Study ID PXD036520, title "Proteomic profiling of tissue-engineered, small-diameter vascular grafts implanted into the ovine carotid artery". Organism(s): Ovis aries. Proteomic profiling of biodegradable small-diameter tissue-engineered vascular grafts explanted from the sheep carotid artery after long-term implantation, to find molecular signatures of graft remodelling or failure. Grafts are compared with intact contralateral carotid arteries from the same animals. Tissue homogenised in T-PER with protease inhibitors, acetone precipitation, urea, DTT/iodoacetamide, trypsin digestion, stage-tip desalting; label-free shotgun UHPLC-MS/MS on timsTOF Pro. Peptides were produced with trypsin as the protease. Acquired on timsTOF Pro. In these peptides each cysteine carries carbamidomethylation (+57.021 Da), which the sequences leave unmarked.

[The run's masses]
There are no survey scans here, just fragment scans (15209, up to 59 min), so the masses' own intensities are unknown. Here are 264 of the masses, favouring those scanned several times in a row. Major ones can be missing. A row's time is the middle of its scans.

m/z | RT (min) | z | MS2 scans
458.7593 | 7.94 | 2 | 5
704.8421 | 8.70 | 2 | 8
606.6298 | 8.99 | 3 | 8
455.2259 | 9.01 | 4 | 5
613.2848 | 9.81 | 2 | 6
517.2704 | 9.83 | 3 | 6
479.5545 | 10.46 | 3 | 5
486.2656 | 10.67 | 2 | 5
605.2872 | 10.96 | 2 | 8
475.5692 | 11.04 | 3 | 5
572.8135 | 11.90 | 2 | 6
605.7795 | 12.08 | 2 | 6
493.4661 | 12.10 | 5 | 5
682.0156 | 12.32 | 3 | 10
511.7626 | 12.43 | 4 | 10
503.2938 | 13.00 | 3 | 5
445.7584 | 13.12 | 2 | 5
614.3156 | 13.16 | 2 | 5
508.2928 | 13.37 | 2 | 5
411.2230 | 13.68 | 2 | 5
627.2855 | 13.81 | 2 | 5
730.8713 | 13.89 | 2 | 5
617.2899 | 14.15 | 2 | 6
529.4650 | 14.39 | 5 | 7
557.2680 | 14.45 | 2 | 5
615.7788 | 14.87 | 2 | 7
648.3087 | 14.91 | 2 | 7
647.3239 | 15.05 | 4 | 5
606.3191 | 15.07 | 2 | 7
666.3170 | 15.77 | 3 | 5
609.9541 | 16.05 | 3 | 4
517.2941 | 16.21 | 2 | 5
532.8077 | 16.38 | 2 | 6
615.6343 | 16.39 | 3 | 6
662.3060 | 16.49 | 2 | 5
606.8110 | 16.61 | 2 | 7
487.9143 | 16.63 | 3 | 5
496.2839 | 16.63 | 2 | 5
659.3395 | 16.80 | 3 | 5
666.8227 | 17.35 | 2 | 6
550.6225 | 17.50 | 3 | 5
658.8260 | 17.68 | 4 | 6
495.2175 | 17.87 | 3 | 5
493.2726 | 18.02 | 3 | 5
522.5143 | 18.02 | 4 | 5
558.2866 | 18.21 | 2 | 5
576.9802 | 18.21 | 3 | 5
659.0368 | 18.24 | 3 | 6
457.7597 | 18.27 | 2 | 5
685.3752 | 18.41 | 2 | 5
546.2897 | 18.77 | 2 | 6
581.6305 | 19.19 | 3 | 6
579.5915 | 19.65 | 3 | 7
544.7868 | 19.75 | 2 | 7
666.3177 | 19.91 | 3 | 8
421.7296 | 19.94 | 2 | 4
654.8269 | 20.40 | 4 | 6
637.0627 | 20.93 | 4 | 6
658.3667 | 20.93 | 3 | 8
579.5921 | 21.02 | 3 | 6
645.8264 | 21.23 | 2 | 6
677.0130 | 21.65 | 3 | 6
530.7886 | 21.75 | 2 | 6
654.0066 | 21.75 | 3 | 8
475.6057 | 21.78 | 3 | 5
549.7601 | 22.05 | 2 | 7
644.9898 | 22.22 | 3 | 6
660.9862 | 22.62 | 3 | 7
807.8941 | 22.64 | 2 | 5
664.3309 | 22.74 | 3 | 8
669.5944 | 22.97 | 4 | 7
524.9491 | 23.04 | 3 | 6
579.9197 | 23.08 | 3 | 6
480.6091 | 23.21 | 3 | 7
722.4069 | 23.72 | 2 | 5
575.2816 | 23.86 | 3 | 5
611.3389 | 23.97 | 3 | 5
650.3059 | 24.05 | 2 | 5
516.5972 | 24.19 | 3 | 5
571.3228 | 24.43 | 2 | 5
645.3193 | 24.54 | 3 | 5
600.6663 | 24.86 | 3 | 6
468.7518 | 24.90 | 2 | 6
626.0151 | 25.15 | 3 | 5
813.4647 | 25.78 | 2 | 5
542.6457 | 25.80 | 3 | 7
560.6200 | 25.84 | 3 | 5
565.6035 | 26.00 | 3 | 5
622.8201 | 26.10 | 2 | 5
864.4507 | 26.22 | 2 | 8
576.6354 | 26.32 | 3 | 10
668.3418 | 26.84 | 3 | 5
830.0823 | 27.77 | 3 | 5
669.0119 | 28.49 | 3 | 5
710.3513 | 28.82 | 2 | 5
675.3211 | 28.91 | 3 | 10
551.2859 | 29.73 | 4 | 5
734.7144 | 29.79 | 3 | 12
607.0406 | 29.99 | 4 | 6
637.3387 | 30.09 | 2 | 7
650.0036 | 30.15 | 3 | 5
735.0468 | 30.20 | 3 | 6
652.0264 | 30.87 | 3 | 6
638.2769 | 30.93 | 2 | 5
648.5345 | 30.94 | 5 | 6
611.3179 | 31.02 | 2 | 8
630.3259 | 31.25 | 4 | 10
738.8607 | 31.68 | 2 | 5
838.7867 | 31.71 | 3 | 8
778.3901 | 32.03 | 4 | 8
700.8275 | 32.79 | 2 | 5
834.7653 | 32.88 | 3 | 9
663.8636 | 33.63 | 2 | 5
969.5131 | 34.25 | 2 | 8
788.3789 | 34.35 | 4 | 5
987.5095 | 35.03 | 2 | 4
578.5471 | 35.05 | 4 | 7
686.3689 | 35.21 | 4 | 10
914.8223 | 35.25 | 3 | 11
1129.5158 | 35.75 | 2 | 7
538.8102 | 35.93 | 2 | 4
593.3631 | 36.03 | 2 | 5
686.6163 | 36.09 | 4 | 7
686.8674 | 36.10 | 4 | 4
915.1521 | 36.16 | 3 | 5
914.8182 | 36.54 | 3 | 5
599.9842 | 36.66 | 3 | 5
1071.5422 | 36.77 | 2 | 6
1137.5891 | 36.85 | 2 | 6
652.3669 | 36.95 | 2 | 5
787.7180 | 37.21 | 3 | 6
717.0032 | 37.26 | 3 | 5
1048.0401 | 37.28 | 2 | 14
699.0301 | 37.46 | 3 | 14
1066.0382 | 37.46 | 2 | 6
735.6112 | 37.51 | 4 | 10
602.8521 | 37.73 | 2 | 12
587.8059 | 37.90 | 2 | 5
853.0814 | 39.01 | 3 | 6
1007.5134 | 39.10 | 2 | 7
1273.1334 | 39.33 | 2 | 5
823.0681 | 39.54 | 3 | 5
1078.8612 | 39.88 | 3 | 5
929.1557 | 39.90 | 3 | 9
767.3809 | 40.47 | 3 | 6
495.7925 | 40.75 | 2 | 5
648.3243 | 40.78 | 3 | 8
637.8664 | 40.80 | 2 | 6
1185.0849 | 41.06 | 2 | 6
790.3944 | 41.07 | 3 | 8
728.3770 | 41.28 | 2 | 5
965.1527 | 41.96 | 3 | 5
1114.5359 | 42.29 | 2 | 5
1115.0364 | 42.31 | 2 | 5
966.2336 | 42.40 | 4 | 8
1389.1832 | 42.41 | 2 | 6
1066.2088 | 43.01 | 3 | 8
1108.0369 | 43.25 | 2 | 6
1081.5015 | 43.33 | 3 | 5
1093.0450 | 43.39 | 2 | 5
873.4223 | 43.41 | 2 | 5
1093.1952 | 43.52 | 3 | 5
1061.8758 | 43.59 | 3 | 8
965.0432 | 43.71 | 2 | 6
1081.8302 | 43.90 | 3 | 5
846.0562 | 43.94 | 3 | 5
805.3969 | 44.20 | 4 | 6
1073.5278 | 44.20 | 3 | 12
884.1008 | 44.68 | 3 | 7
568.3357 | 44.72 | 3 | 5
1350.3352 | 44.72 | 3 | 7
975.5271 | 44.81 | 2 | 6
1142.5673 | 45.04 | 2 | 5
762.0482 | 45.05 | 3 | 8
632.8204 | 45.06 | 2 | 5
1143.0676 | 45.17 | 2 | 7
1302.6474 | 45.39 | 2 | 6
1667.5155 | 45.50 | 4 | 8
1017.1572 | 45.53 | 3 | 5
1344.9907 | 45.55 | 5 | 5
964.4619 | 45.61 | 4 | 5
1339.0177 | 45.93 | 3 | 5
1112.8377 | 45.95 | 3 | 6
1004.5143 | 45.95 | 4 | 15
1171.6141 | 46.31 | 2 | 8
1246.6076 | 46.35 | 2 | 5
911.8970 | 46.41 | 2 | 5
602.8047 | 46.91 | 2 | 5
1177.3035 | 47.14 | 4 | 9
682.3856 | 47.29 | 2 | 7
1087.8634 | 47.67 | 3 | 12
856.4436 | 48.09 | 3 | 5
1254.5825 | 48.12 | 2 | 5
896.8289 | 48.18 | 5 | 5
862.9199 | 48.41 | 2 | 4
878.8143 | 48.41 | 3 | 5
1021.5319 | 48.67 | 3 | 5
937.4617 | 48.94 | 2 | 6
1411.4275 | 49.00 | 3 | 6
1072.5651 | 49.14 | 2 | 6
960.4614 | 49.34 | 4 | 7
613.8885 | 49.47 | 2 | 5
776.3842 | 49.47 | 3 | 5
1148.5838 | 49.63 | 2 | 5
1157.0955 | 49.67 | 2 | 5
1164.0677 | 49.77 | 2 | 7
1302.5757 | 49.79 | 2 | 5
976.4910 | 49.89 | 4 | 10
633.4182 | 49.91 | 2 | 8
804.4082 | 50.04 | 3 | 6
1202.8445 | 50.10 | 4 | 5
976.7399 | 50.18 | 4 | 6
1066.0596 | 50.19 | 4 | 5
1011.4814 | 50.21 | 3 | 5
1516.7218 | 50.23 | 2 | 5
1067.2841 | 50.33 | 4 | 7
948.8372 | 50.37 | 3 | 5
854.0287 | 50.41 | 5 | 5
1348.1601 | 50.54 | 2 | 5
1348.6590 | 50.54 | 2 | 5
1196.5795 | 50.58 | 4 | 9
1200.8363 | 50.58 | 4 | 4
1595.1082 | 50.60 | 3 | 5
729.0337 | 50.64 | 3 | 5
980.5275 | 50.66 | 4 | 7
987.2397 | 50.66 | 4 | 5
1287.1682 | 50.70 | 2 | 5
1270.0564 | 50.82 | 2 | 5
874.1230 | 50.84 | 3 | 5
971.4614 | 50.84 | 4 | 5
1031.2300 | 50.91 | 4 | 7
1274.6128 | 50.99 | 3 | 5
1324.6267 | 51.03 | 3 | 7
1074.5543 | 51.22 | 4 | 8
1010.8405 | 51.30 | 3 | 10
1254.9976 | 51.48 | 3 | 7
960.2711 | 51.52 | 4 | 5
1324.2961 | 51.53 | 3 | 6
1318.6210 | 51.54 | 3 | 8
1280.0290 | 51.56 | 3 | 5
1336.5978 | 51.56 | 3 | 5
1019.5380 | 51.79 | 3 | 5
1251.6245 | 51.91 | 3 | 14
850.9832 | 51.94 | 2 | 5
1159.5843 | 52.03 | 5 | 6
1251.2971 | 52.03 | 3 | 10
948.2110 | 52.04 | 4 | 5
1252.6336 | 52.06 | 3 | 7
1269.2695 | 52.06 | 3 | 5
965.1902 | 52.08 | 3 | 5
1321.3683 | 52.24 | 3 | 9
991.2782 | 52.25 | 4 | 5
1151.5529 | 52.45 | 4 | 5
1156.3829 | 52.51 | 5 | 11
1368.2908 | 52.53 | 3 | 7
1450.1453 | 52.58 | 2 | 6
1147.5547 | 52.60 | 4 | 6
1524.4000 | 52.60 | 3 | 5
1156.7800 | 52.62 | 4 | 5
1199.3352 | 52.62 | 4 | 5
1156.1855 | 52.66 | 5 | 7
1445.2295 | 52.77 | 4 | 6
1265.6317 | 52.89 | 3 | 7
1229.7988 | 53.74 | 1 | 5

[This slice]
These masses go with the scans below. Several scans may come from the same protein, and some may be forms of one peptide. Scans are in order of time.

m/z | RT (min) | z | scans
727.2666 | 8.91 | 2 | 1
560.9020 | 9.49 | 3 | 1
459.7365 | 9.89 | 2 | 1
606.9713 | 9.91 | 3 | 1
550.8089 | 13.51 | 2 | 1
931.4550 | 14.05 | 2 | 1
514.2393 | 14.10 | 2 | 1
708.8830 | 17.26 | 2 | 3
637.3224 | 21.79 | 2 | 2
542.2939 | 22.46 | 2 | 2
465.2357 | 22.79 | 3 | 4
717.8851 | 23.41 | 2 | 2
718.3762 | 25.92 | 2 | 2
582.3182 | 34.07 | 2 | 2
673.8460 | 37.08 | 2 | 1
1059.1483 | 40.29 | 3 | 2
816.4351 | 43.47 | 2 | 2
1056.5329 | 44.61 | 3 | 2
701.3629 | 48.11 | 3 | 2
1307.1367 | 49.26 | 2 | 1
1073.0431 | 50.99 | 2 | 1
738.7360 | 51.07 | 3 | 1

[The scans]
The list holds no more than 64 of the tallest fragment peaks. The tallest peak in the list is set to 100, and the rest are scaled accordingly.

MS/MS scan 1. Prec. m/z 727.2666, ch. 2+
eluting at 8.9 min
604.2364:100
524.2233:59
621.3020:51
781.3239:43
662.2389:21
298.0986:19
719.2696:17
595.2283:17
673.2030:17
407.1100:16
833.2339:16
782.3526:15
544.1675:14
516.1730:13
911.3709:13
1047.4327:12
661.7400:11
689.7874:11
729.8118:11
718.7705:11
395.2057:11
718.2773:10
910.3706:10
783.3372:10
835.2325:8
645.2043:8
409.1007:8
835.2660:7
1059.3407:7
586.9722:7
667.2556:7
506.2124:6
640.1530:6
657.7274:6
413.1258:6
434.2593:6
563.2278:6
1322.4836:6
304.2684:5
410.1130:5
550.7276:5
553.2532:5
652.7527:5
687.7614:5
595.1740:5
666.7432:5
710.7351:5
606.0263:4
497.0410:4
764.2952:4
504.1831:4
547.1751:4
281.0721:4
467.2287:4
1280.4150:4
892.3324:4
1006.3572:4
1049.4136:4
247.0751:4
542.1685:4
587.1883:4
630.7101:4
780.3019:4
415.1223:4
Proposed peptide: MDCHECPEGYR
Confidence in the match: firm
Source protein: Calponin-homology (CH) domain-containing protein (JEQ12_020190, A0A6P7DLX7)
Ion assignments: 247.0751 is b2, 298.0986 is internal CH, 395.2057 is y3, 407.1100 is b3, 413.1258 is internal DCH, 516.1730 is a4, 524.2233 is y8²⁺, 542.1685 is internal DCHE, 544.1675 is b4, 595.2283 is y9-H2O²⁺, 604.2364 is y9²⁺, 621.3020 is y5, 652.7527 is y10-H2O²⁺, 661.7400 is y10²⁺, 673.2030 is b5, 718.2773 is parent-H2O²⁺, 764.2952 is y6-NH3, 781.3239 is y6, 833.2339 is b6, 910.3706 is y7, 1047.4327 is y8, 1059.3407 is b8, 1322.4836 is y10

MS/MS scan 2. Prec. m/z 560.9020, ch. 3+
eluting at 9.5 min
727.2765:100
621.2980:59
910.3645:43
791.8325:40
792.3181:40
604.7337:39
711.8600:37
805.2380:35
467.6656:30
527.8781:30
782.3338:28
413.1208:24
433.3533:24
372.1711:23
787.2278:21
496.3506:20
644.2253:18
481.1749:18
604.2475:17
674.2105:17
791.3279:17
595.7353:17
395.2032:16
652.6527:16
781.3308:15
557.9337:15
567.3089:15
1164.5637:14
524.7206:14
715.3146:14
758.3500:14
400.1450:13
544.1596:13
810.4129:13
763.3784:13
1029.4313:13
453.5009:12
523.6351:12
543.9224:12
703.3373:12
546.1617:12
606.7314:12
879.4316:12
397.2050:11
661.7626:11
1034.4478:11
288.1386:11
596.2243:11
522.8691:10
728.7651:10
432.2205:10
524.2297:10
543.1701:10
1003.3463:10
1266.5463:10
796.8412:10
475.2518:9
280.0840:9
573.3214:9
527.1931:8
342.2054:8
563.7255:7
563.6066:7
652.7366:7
Against scan 1, the neutral mass is about 227.17 Da heavier. Shared peaks include scan 1's y3, y5, y6, y7 and y8²⁺.
Proposed peptide: VKMDCHECPEGYR
Confidence in the match: firm
Source protein: Calponin-homology (CH) domain-containing protein (JEQ12_020190, A0A6P7DLX7)
Ion assignments: 395.2032 is y3, 524.2297 is y8²⁺, 527.8781 is y12³⁺, 621.2980 is y5, 652.7366 is y10-H2O²⁺, 727.2765 is y11²⁺, 781.3308 is y6, 791.3279 is y12²⁺, 910.3645 is y7, 1029.4313 is y8-H2O

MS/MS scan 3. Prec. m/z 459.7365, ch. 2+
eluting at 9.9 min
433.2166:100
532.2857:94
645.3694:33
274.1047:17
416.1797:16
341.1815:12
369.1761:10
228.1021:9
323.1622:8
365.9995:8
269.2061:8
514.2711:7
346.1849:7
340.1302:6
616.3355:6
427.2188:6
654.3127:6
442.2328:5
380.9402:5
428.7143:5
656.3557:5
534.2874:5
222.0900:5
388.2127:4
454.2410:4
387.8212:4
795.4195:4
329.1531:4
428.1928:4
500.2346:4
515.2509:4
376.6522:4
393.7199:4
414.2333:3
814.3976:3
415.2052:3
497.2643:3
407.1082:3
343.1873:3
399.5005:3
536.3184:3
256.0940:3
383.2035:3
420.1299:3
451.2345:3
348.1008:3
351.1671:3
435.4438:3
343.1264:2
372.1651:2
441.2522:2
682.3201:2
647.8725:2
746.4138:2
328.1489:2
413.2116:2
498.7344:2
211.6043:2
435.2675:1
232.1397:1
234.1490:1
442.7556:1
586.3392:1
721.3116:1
Proposed peptide: DGTLVSGGGR
Confidence in the match: firm
Source protein: EMAP like 2 (EML2, A0AC11BFR6)
Ion assignments: 232.1397 is y2, 256.0940 is b3-H2O, 274.1047 is b3, 346.1849 is y4, 369.1761 is b4-H2O, 415.2052 is y5-H2O, 433.2166 is y5, 514.2711 is y6-H2O, 532.2857 is y6, 645.3694 is y7, 746.4138 is y8

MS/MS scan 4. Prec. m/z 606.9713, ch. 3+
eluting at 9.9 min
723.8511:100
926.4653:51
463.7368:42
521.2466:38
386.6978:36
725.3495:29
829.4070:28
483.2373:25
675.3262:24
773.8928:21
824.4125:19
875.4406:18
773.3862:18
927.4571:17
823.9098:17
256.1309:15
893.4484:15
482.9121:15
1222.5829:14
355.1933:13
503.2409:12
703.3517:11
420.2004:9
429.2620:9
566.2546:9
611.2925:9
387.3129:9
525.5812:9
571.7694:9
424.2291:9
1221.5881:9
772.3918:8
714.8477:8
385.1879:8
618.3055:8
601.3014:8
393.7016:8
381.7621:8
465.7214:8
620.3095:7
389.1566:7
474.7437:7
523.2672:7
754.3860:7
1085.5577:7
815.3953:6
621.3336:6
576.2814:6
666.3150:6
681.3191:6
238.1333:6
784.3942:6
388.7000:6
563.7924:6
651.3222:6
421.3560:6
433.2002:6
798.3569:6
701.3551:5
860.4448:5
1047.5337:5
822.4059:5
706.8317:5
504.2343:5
Proposed peptide: TATVPQHSAPGPGPTDASK
Confidence in the match: firm
Source protein: Calponin-homology (CH) domain-containing protein (JEQ12_020190, A0A6P7DLX7)
Ion assignments: 256.1309 is b3-H2O, 355.1933 is b4-H2O, 386.6978 is y8²⁺, 463.7368 is y10²⁺, 503.2409 is y5-H2O, 504.2343 is y5-NH3, 521.2466 is y5, 563.7924 is b12-H2O²⁺, 601.3014 is b13²⁺, 611.2925 is y13²⁺, 618.3055 is y6, 666.3150 is y14-H2O²⁺, 675.3262 is y7, 714.8477 is y15-H2O²⁺, 723.8511 is y15²⁺, 754.3860 is y8-H2O, 772.3918 is y8, 773.3862 is y16²⁺, 773.8928 is y16²⁺+i, 784.3942 is b17-H2O²⁺, 815.3953 is y17-NH3²⁺, 822.4059 is b8, 823.9098 is y17²⁺, 824.4125 is y17²⁺+i, 829.4070 is y9, 875.4406 is b9-H2O, 893.4484 is b9, 926.4653 is y10, 1047.5337 is b11, 1221.5881 is y13

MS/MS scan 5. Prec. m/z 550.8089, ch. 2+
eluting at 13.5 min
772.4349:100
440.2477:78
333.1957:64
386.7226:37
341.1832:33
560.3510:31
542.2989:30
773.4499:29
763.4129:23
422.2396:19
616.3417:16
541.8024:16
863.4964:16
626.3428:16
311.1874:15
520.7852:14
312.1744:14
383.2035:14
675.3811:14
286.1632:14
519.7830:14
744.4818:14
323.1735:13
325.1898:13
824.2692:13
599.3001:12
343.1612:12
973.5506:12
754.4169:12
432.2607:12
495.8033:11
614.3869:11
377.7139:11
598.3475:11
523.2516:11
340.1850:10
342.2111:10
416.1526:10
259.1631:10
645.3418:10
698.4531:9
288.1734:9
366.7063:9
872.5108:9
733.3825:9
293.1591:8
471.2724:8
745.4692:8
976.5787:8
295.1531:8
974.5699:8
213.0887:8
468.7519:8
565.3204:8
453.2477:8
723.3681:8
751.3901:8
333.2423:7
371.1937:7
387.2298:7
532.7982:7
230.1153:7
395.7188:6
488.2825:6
Proposed peptide: QTVPDKVWK
Confidence in the match: firm
Source protein: Cadherin-13 (JEQ12_004840, A0A6P3EKX4)
Ion assignments: 213.0887 is b2-NH3, 230.1153 is b2, 333.1957 is y2, 341.1832 is internal PDK, 377.7139 is y6-H2O²⁺, 386.7226 is y6²⁺, 432.2607 is y3, 440.2477 is internal VPDK, 468.7519 is b8-H2O²⁺, 523.2516 is b5-H2O, 541.8024 is parent-H2O²⁺, 542.2989 is parent-NH3²⁺, 560.3510 is y4, 675.3811 is y5, 751.3901 is b7-NH3, 754.4169 is y6-H2O, 772.4349 is y6

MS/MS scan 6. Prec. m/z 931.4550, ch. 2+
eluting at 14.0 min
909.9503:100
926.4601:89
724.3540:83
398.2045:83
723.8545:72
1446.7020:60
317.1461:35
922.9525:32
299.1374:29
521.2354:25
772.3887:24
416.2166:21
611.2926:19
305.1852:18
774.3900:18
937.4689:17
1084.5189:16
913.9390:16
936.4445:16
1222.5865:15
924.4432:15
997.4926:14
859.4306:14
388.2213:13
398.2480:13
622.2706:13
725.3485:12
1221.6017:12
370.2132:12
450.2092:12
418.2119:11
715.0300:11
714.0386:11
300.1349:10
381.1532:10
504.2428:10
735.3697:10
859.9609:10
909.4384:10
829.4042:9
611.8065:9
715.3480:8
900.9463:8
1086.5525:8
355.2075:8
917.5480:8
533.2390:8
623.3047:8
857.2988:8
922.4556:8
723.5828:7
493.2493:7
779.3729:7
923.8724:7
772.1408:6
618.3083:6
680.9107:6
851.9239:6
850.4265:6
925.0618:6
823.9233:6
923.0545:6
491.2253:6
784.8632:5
Relative to scan 4, this peptide measures about 43.00 Da heavier. Recurring here: scan 4's y6, y8, y9, y10, y13, y13²⁺, y15²⁺ and y17²⁺. Moved by the same mass: scan 4's b9 to 936.4445.
Proposed peptide: [+43.0058]-TATVPQHSAPGPGPTDASK
Confidence in the match: good
Source protein: Calponin-homology (CH) domain-containing protein (JEQ12_020190, A0A6P7DLX7)
Ion assignments: 299.1374 is b3-H2O, 305.1852 is y3, 317.1461 is b3, 388.2213 is a4, 398.2045 is b4-H2O, 416.2166 is b4, 450.2092 is internal PQHS, 611.2926 is y13²⁺, 618.3083 is y6, 623.3047 is b6-H2O, 715.3480 is y15-NH3²⁺, 723.8545 is y15²⁺, 724.3540 is y15²⁺+i, 772.3887 is y8, 779.3729 is b16²⁺, 823.9233 is y17²⁺, 829.4042 is y9, 850.4265 is y18-H2O²⁺, 859.4306 is y18²⁺, 909.4384 is y10-NH3, 922.4556 is parent-H2O²⁺, 922.9525 is parent-NH3²⁺, 926.4601 is y10, 936.4445 is b9, 997.4926 is y11, 1084.5189 is y12, 1221.6017 is y13, 1446.7020 is y15

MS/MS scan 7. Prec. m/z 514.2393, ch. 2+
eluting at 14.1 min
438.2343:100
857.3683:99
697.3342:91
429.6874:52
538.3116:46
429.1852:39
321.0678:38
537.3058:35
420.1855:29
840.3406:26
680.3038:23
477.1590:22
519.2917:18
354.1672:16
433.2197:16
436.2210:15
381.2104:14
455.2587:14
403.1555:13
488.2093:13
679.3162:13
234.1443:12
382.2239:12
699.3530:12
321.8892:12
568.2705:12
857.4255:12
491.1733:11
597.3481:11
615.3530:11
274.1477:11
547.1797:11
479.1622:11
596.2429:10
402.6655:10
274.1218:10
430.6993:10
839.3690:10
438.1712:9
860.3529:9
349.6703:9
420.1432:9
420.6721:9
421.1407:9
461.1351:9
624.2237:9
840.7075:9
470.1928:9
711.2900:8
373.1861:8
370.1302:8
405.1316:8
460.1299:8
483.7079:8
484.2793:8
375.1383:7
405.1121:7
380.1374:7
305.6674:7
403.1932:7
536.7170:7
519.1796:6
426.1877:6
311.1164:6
Proposed peptide: AVCCVGFSK
Confidence in the match: firm
Source protein: EMAP like 2 (EML2, A0AC11BFR6)
Ion assignments: 234.1443 is y2, 321.0678 is internal CC, 381.2104 is y3, 420.6721 is y7-NH3²⁺, 429.1852 is y7²⁺, 438.2343 is y4, 477.1590 is internal CCVG, 491.1733 is b4, 519.2917 is y5-H2O, 537.3058 is y5, 679.3162 is y6-H2O, 680.3038 is y6-NH3, 697.3342 is y6, 840.3406 is y7-NH3, 857.3683 is y7

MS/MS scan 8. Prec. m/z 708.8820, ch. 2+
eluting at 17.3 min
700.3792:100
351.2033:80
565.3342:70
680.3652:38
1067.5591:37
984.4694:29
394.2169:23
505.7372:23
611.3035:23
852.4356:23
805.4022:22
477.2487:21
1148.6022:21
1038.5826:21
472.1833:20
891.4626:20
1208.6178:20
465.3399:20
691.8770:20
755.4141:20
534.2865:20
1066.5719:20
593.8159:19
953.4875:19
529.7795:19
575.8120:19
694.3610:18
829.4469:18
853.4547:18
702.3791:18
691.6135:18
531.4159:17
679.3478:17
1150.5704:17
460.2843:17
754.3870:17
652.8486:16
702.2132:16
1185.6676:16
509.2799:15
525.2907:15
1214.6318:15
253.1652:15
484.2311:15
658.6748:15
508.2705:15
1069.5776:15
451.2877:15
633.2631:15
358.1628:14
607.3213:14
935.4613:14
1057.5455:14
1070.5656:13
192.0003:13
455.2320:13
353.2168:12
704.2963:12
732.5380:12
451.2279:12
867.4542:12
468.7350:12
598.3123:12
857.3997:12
Proposed peptide: AQVARPGGDTIFGK
Confidence in the match: good
Source protein: Uncharacterized protein (HINT1, A0AC11E3T2)
Ion assignments: 351.2033 is y3, 468.7350 is b10-NH3²⁺, 477.2487 is b10²⁺, 509.2799 is b5-NH3, 565.3342 is y5, 598.3123 is b12-H2O²⁺, 607.3213 is b12²⁺, 680.3652 is y6, 700.3792 is parent-NH3²⁺, 852.4356 is b9, 891.4626 is y9, 935.4613 is b10-H2O, 953.4875 is b10, 1066.5719 is b11

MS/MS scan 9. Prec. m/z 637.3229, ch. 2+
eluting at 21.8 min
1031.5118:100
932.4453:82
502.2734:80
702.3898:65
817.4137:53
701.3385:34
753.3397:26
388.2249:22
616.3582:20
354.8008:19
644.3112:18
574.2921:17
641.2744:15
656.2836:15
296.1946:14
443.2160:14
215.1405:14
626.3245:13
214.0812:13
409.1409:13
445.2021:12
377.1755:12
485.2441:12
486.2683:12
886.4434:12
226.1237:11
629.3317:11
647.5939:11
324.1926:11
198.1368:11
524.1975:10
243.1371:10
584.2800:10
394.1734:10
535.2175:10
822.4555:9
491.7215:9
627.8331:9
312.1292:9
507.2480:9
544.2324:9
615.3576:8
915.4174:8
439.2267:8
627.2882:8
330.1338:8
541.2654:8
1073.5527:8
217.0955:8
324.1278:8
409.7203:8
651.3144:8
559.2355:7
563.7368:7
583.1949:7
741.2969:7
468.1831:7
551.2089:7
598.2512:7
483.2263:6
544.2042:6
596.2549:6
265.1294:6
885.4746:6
Proposed peptide: ELVDDSINNVR
Confidence in the match: firm
Source protein: Protein-L-isoaspartate(D-aspartate) O-methyltransferase (JEQ12_018928, A0A836D0X7)
Ion assignments: 215.1405 is a2, 243.1371 is b2, 324.1926 is b3-H2O, 443.2160 is internal LVDD, 485.2441 is y4-NH3, 502.2734 is y4, 615.3576 is y5, 641.2744 is b6-H2O, 702.3898 is y6, 817.4137 is y7, 915.4174 is y8-NH3, 932.4453 is y8, 1031.5118 is y9

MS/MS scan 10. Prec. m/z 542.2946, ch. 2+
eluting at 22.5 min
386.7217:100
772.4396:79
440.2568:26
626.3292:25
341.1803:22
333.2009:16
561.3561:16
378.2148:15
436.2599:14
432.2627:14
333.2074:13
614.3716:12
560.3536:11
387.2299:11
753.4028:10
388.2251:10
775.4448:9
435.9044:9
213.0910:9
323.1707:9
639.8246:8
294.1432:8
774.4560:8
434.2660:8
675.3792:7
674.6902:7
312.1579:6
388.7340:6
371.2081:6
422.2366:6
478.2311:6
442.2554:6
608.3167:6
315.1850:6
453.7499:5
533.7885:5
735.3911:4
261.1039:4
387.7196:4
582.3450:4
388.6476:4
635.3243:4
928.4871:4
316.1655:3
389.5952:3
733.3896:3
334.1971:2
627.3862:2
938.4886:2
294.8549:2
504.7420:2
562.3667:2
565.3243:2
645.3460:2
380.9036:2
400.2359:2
Compared with scan 5, this peptide measures about 17.03 Da lighter. Shared peaks include that scan's y3, y4, y5, y6 and y6²⁺. Shifted by that mass: that scan's b2 to 213.0910.
Proposed peptide: [-17.0265]-QTVPDKVWK
Confidence in the match: firm
Source protein: Cadherin-13 (JEQ12_004840, A0A6P3EKX4)
Ion assignments: 213.0910 is b2, 294.1432 is b3-H2O, 312.1579 is b3, 315.1850 is y2-H2O, 316.1655 is y2-NH3, 378.2148 is y6-NH3²⁺, 386.7217 is y6²⁺, 432.2627 is y3, 436.2599 is y7²⁺, 533.7885 is parent-NH3²⁺, 560.3536 is y4, 626.3292 is internal PDKVW, 675.3792 is y5, 733.3896 is b7-H2O, 772.4396 is y6

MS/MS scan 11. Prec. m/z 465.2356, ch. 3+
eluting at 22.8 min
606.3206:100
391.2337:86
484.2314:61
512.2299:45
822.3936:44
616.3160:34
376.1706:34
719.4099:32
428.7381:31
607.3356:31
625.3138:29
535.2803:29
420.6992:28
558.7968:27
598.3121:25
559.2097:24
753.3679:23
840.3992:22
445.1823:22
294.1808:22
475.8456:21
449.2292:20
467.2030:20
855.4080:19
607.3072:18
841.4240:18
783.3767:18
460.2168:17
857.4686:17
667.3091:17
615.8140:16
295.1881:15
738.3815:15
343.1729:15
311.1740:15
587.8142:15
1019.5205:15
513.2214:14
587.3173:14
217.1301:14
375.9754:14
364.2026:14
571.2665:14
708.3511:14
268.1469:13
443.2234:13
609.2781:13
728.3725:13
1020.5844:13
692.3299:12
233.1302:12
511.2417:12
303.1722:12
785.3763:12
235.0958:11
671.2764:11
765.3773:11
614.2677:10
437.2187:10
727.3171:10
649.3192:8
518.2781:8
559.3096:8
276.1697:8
Proposed peptide: YGGPYHIAGSPFK
Confidence in the match: firm
Source protein: Calponin-homology (CH) domain-containing protein (JEQ12_020190, A0A6P7DLX7)
Ion assignments: 268.1469 is y5²⁺, 276.1697 is y2-H2O, 294.1808 is y2, 391.2337 is y3, 428.7381 is y8²⁺, 535.2803 is y5, 558.7968 is y10²⁺, 587.3173 is y11²⁺, 587.8142 is y11²⁺+i, 606.3206 is y6, 607.3072 is y12-NH3²⁺, 615.8140 is y12²⁺, 719.4099 is y7, 1019.5205 is y9

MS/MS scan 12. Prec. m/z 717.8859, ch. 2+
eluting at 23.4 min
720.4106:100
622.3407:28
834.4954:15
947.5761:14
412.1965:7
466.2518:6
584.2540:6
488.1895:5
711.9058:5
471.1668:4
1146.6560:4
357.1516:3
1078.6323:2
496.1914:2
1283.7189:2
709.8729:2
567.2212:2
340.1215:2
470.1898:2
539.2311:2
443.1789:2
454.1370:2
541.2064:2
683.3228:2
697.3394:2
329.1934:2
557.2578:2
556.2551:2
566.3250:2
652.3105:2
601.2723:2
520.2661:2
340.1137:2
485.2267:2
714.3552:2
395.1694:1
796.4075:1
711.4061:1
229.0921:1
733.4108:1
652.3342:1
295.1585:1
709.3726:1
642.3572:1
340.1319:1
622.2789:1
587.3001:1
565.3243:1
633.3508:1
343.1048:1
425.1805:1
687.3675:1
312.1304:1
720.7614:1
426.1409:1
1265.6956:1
Proposed peptide: AGNNMLLVGVHGPR
Confidence in the match: firm
Source protein: Calponin-homology (CH) domain-containing protein (JEQ12_020190, A0A6P7DLX7)
Ion assignments: 329.1934 is y3, 340.1215 is b4-NH3, 357.1516 is b4, 466.2518 is y4, 471.1668 is b5-NH3, 488.1895 is b5, 565.3243 is y5, 584.2540 is b6-NH3, 601.2723 is b6, 622.3407 is y6, 697.3394 is b7-NH3, 709.3726 is parent-NH3²⁺, 714.3552 is b7, 796.4075 is b8-NH3, 834.4954 is y8, 947.5761 is y9

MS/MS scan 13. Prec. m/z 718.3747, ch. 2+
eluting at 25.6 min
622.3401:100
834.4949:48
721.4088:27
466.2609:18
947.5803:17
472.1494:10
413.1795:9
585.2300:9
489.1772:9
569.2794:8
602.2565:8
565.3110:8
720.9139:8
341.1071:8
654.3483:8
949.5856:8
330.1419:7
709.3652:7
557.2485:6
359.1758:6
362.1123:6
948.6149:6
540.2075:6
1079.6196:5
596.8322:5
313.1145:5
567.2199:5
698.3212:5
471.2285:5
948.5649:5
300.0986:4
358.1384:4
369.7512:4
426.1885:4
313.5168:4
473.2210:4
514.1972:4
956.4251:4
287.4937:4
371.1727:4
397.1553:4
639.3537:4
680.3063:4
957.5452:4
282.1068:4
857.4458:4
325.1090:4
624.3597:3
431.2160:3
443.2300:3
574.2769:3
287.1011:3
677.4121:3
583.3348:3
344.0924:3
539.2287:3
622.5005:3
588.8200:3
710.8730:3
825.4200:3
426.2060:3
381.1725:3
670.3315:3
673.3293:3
Relative to scan 12, the neutral mass is about 0.98 Da heavier. Recurring here: that scan's y4, y5, y6, y8 and y9. Moved by the same mass: scan 12's b4 to 358.1384, b5 to 489.1772, b6 to 602.2565.
Proposed peptide: AGN[+0.9840]NMLLVGVHGPR
Confidence in the match: good
Source protein: Calponin-homology (CH) domain-containing protein (JEQ12_020190, A0A6P7DLX7)
Ion assignments: 287.1011 is internal GN[+0.9840]N, 330.1419 is a4, 341.1071 is b4-NH3, 358.1384 is b4, 359.1758 is internal NML, 466.2609 is y4, 472.1494 is b5-NH3, 489.1772 is b5, 565.3110 is y5, 574.2769 is b12-NH3²⁺, 585.2300 is b6-NH3, 596.8322 is y11²⁺, 602.2565 is b6, 622.3401 is y6, 654.3483 is y12²⁺, 698.3212 is b7-NH3, 709.3652 is parent-H2O²⁺, 721.4088 is y7, 834.4949 is y8, 947.5803 is y9

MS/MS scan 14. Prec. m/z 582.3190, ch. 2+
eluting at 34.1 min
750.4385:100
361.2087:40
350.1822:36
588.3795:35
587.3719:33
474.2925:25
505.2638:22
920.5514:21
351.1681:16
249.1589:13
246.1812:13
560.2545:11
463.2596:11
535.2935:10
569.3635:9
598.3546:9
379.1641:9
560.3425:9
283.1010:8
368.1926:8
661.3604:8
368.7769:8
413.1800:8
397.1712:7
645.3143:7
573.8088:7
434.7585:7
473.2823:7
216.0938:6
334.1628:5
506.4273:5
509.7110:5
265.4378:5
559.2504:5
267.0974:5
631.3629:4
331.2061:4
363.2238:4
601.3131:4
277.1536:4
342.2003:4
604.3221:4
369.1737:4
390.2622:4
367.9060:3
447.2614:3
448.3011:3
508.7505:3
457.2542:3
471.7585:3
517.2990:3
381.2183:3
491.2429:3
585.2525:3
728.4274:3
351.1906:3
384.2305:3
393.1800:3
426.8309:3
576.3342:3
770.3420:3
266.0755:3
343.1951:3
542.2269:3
Proposed peptide: ENGIYLIDVK
Confidence in the match: firm
Source protein: Calponin-homology (CH) domain-containing protein (JEQ12_020190, A0A6P7DLX7)
Ion assignments: 246.1812 is y2, 249.1589 is internal IY-CO, 277.1536 is internal IY, 283.1010 is b3-H2O, 342.2003 is internal LID, 343.1951 is y3-H2O, 361.2087 is y3, 397.1712 is b4-NH3, 447.2614 is internal GIYL, 474.2925 is y4, 505.2638 is internal YLID, 559.2504 is b5-H2O, 569.3635 is y5-H2O, 573.8088 is parent-NH3²⁺, 587.3719 is y5, 750.4385 is y6, 920.5514 is y8

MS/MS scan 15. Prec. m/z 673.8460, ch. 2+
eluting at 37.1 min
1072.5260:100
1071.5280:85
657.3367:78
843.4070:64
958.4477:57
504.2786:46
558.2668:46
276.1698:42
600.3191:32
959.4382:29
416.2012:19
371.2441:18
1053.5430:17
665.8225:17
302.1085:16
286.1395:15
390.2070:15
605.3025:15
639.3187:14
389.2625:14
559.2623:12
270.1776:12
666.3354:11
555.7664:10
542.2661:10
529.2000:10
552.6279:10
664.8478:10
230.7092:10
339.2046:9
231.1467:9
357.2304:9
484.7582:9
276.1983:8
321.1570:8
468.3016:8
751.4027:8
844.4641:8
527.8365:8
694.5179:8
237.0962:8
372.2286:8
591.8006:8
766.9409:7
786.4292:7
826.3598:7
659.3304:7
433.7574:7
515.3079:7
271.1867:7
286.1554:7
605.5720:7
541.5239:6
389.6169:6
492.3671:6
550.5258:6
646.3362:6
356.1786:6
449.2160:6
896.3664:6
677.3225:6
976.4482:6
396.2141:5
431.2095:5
Proposed peptide: FKLDWVYGYR
Confidence in the match: firm
Source protein: EMAP like 2 (EML2, A0AC11BFR6)
Ion assignments: 276.1698 is b2, 286.1554 is internal WV, 321.1570 is y2-NH3, 371.2441 is b3-H2O, 372.2286 is b3-NH3, 449.2160 is internal WVY, 504.2786 is b4, 558.2668 is y4, 591.8006 is y9-NH3²⁺, 600.3191 is y9²⁺, 657.3367 is y5, 664.8478 is parent-H2O²⁺, 843.4070 is y6, 958.4477 is y7, 1071.5280 is y8, 1072.5260 is y8+i

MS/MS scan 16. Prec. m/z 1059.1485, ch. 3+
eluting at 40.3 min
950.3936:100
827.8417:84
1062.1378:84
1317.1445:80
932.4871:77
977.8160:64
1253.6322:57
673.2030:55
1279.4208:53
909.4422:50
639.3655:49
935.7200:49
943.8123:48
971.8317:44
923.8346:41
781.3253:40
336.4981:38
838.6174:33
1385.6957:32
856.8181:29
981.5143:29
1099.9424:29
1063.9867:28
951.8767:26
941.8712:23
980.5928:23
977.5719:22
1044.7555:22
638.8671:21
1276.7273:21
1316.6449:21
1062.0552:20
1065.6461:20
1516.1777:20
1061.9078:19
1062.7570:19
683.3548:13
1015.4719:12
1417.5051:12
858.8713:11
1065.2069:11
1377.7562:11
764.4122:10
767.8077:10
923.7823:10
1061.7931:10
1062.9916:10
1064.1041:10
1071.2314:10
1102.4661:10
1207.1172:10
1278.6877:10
Proposed peptide: MDCHECPEGYRVTYTPMAPGSYLISIK
Confidence in the match: good
Source protein: Calponin-homology (CH) domain-containing protein (JEQ12_020190, A0A6P7DLX7)
Ion assignments: 673.2030 is b5, 767.8077 is b12²⁺, 923.7823 is y24³⁺, 941.8712 is b15-NH3²⁺, 950.3936 is b15²⁺, 977.5719 is y9, 1015.4719 is y26³⁺, 1099.9424 is b18²⁺, 1279.4208 is b10, 1316.6449 is y23²⁺, 1377.7562 is y13, 1417.5051 is b11-H2O

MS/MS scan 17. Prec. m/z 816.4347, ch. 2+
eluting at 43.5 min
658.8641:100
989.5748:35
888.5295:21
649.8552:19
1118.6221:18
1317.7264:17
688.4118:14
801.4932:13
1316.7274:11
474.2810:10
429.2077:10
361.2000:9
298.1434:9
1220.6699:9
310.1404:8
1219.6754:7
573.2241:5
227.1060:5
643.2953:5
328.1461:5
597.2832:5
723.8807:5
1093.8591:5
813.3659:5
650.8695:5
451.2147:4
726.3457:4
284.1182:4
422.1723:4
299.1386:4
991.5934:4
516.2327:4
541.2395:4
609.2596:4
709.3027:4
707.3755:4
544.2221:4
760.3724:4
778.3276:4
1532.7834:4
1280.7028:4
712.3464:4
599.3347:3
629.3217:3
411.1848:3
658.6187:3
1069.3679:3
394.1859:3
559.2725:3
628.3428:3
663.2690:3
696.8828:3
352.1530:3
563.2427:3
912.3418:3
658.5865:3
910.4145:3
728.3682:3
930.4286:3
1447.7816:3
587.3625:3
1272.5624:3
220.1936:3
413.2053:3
Proposed peptide: VSEPTETSLTLLWR
Confidence in the match: firm
Source protein: Tenascin C (TNC, A0AC11BXE3)
Ion assignments: 298.1434 is b3-H2O, 361.2000 is y2, 413.2053 is b4, 474.2810 is y3, 516.2327 is internal PTETS, 587.3625 is y4, 643.2953 is b6, 649.8552 is y11-H2O²⁺, 658.8641 is y11²⁺, 688.4118 is y5, 801.4932 is y6, 813.3659 is b8-H2O, 888.5295 is y7, 989.5748 is y8, 1118.6221 is y9, 1219.6754 is y10, 1220.6699 is y10+i, 1316.7274 is y11, 1317.7264 is y11+i, 1532.7834 is y13

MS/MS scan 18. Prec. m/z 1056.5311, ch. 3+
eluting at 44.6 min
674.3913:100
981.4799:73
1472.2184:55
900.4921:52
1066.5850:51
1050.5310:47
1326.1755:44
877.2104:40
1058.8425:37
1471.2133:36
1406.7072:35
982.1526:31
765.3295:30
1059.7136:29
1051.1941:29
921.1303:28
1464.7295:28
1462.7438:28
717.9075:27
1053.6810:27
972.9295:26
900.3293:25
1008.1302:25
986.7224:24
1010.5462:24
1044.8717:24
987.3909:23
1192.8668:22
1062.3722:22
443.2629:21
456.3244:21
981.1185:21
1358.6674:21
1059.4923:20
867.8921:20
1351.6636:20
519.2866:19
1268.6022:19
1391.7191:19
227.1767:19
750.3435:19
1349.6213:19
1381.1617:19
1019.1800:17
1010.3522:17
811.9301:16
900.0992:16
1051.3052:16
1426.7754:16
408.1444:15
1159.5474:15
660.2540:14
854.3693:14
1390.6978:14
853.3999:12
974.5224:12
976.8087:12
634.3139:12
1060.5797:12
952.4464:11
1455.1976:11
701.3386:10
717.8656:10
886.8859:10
Proposed peptide: IIYEDDQCLAFHDISPQAPTHFLVIPK
Confidence in the match: good
Source protein: Uncharacterized protein (HINT1, A0AC11E3T2)
Ion assignments: 227.1767 is b2, 408.1444 is internal YED, 456.3244 is y4, 519.2866 is b4, 634.3139 is b5, 674.3913 is y12²⁺, 717.9075 is y13²⁺, 900.4921 is y16²⁺, 1050.5310 is parent-H2O³⁺, 1381.1617 is y24-NH3²⁺, 1462.7438 is b25²⁺, 1471.2133 is y25²⁺

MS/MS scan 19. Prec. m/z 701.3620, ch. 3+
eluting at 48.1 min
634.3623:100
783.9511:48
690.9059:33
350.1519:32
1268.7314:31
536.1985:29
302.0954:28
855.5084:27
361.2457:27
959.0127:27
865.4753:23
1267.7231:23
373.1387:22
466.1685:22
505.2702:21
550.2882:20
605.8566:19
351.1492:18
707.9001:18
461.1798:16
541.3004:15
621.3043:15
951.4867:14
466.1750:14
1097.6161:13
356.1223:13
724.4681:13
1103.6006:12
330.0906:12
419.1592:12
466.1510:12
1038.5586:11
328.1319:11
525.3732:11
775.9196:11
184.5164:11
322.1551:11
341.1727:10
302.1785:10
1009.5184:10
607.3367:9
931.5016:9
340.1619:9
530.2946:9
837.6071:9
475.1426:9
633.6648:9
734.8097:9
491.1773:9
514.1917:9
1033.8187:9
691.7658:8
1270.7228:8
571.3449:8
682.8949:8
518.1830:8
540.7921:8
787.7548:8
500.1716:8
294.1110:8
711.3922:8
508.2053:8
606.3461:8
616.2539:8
Proposed peptide: ADGEYWLGLQNMHLLTLK
Confidence in the match: firm
Source protein: Microfibril-associated glycoprotein 4 (JEQ12_002992, A0A836A921)
Ion assignments: 361.2457 is y3, 373.1387 is b4, 508.2053 is a5, 518.1830 is b5-H2O, 536.1985 is b5, 540.7921 is y9-NH3²⁺, 605.8566 is y10²⁺, 634.3623 is y11²⁺, 690.9059 is y12²⁺, 724.4681 is y6, 783.9511 is y13²⁺, 855.5084 is y7, 865.4753 is y14²⁺, 1097.6161 is y9, 1267.7231 is y11, 1268.7314 is y11+i

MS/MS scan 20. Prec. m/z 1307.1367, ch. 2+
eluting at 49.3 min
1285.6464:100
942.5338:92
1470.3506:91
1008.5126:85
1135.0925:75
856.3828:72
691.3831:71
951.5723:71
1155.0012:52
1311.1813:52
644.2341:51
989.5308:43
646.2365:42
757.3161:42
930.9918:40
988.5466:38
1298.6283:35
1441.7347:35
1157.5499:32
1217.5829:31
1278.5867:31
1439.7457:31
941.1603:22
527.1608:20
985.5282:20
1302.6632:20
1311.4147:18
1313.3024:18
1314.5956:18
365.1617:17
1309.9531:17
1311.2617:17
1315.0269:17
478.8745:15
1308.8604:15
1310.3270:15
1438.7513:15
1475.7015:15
Proposed peptide: CSN[-17.0265]EAVLVATFHPTDPTVLITCGK
Confidence in the match: tentative
Source protein: EMAP like 2 (EML2, A0AC11BFR6), if the peptide is right
Ion assignments: 527.1608 is b5-H2O, 644.2341 is b6, 691.3831 is y6, 757.3161 is b7, 856.3828 is b8, 985.5282 is y18²⁺, 988.5466 is y9, 1135.0925 is y21²⁺, 1157.5499 is b11-H2O, 1298.6283 is parent-NH3²⁺, 1438.7513 is y13

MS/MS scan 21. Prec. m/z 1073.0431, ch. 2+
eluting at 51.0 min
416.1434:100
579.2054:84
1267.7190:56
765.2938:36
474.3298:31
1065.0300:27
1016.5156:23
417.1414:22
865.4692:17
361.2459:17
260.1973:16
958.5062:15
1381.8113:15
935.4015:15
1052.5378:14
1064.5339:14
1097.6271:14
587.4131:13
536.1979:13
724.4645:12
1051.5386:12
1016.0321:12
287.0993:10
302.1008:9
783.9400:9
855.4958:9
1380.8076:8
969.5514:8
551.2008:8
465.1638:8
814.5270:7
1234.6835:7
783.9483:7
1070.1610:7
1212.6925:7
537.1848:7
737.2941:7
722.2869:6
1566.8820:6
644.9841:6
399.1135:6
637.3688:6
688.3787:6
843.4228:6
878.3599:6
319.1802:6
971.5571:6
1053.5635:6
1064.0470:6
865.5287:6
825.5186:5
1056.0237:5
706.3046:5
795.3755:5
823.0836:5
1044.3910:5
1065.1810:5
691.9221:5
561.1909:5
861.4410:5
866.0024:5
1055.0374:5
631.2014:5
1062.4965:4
Compared with scan 19, the neutral mass is about 43.01 Da heavier. Shared peaks include scan 19's y3, y6, y7, y9, y11, y13²⁺ and y14²⁺. Shifted by that mass: that scan's b4 to 416.1434, b5 to 579.2054.
Proposed peptide: [+43.0058]-ADGEYWLGLQNMHLLTLK
Confidence in the match: good
Source protein: Microfibril-associated glycoprotein 4 (JEQ12_002992, A0A836A921)
Ion assignments: 260.1973 is y2, 287.0993 is b3, 302.1008 is internal DGE, 361.2459 is y3, 416.1434 is b4, 465.1638 is internal DGEY, 474.3298 is y4, 561.1909 is b5-H2O, 579.2054 is b5, 587.4131 is y5, 724.4645 is y6, 737.2941 is a6, 765.2938 is b6, 783.9483 is y13²⁺, 855.4958 is y7, 865.4692 is y14²⁺, 878.3599 is b7, 935.4015 is b8, 958.5062 is y16²⁺, 969.5514 is y8, 1016.0321 is y17²⁺, 1064.0470 is parent-H2O²⁺, 1064.5339 is parent-NH3²⁺, 1065.0300 is parent-NH3²⁺+i, 1097.6271 is y9, 1267.7190 is y11, 1380.8076 is y12, 1566.8820 is y13

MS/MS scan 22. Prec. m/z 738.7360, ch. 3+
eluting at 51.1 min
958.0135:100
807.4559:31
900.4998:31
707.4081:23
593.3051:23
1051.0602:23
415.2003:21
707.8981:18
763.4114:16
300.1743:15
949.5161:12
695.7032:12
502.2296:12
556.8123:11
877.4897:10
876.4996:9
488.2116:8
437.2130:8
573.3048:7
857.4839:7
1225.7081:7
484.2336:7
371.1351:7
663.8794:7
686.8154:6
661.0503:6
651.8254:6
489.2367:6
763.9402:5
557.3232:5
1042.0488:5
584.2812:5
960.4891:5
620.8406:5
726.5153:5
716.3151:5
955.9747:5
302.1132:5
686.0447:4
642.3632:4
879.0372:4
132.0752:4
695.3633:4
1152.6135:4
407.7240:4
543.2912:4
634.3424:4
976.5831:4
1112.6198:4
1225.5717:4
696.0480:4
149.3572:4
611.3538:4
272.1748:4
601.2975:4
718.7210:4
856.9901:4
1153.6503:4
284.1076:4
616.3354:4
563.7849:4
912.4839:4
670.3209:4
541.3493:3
Proposed peptide: IWDSVSLSTLHVLGLGVFDR
Confidence in the match: firm
Source protein: EMAP like 2 (EML2, A0AC11BFR6)
Ion assignments: 272.1748 is a2, 300.1743 is b2, 302.1132 is internal WD, 415.2003 is b3, 437.2130 is y3, 488.2116 is internal WDSV, 502.2296 is b4, 556.8123 is y10²⁺, 573.3048 is a5, 593.3051 is y5, 601.2975 is b5, 663.8794 is y12²⁺, 670.3209 is b6-H2O, 707.4081 is y13²⁺, 763.4114 is y7, 763.9402 is y14²⁺, 807.4559 is y15²⁺, 856.9901 is y16²⁺, 857.4839 is y16²⁺+i, 876.4996 is y8, 900.4998 is y17²⁺, 949.5161 is y18-NH3²⁺, 958.0135 is y18²⁺, 1042.0488 is y19-H2O²⁺, 1051.0602 is y19²⁺, 1112.6198 is y10, 1225.7081 is y11

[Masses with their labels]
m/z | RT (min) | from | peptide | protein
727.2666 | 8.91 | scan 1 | MDCHECPEGYR | Calponin-homology (CH) domain-containing protein (A0A6P7DLX7)
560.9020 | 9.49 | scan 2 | VKMDCHECPEGYR | Calponin-homology (CH) domain-containing protein (A0A6P7DLX7)
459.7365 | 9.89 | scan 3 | DGTLVSGGGR | EML2
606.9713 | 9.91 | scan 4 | TATVPQHSAPGPGPTDASK | Calponin-homology (CH) domain-containing protein (A0A6P7DLX7)
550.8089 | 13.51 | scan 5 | QTVPDKVWK | Cadherin-13 (A0A6P3EKX4)
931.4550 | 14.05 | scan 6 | [+43.0058]-TATVPQHSAPGPGPTDASK | Calponin-homology (CH) domain-containing protein (A0A6P7DLX7)
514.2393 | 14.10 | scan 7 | AVCCVGFSK | EML2
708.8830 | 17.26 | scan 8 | AQVARPGGDTIFGK | HINT1
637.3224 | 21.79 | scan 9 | ELVDDSINNVR | Protein-L-isoaspartate(D-aspartate) O-methyltransferase (A0A836D0X7)
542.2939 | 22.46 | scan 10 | [-17.0265]-QTVPDKVWK | Cadherin-13 (A0A6P3EKX4)
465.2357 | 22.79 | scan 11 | YGGPYHIAGSPFK | Calponin-homology (CH) domain-containing protein (A0A6P7DLX7)
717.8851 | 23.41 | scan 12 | AGNNMLLVGVHGPR | Calponin-homology (CH) domain-containing protein (A0A6P7DLX7)
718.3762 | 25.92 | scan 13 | AGN[+0.9840]NMLLVGVHGPR | Calponin-homology (CH) domain-containing protein (A0A6P7DLX7)
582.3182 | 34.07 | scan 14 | ENGIYLIDVK | Calponin-homology (CH) domain-containing protein (A0A6P7DLX7)
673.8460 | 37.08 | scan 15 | FKLDWVYGYR | EML2
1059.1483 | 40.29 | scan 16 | MDCHECPEGYRVTYTPMAPGSYLISIK | Calponin-homology (CH) domain-containing protein (A0A6P7DLX7)
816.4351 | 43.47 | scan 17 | VSEPTETSLTLLWR | TNC
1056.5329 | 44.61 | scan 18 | IIYEDDQCLAFHDISPQAPTHFLVIPK | HINT1
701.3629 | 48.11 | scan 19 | ADGEYWLGLQNMHLLTLK | Microfibril-associated glycoprotein 4 (A0A836A921)
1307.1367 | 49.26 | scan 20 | CSN[-17.0265]EAVLVATFHPTDPTVLITCGK (only a guess) | EML2, if the peptide is right
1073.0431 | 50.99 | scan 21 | [+43.0058]-ADGEYWLGLQNMHLLTLK | Microfibril-associated glycoprotein 4 (A0A836A921)
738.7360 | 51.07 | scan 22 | IWDSVSLSTLHVLGLGVFDR | EML2

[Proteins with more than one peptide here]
- Scans 1, 2, 4, 6, 11, 12, 13, 14 and 16: 7 peptides of Calponin-homology (CH) domain-containing protein (JEQ12_020190, A0A6P7DLX7). These scans cover residues 2388-2397, 2464-2505, 2533-2551 and 2577-2590 of its 2639 residues.
- Scans 3, 7, 15 and 22: 4 peptides of EMAP like 2 (EML2, A0AC11BFR6). These scans cover residues 286-295, 372-400 and 536-545 of its 880 residues. Scan 20 may belong here too.
- Scans 8 and 18: 2 peptides of Uncharacterized protein (HINT1, A0AC11E3T2). These scans cover residues 54-67 and 77-103 of its 172 residues.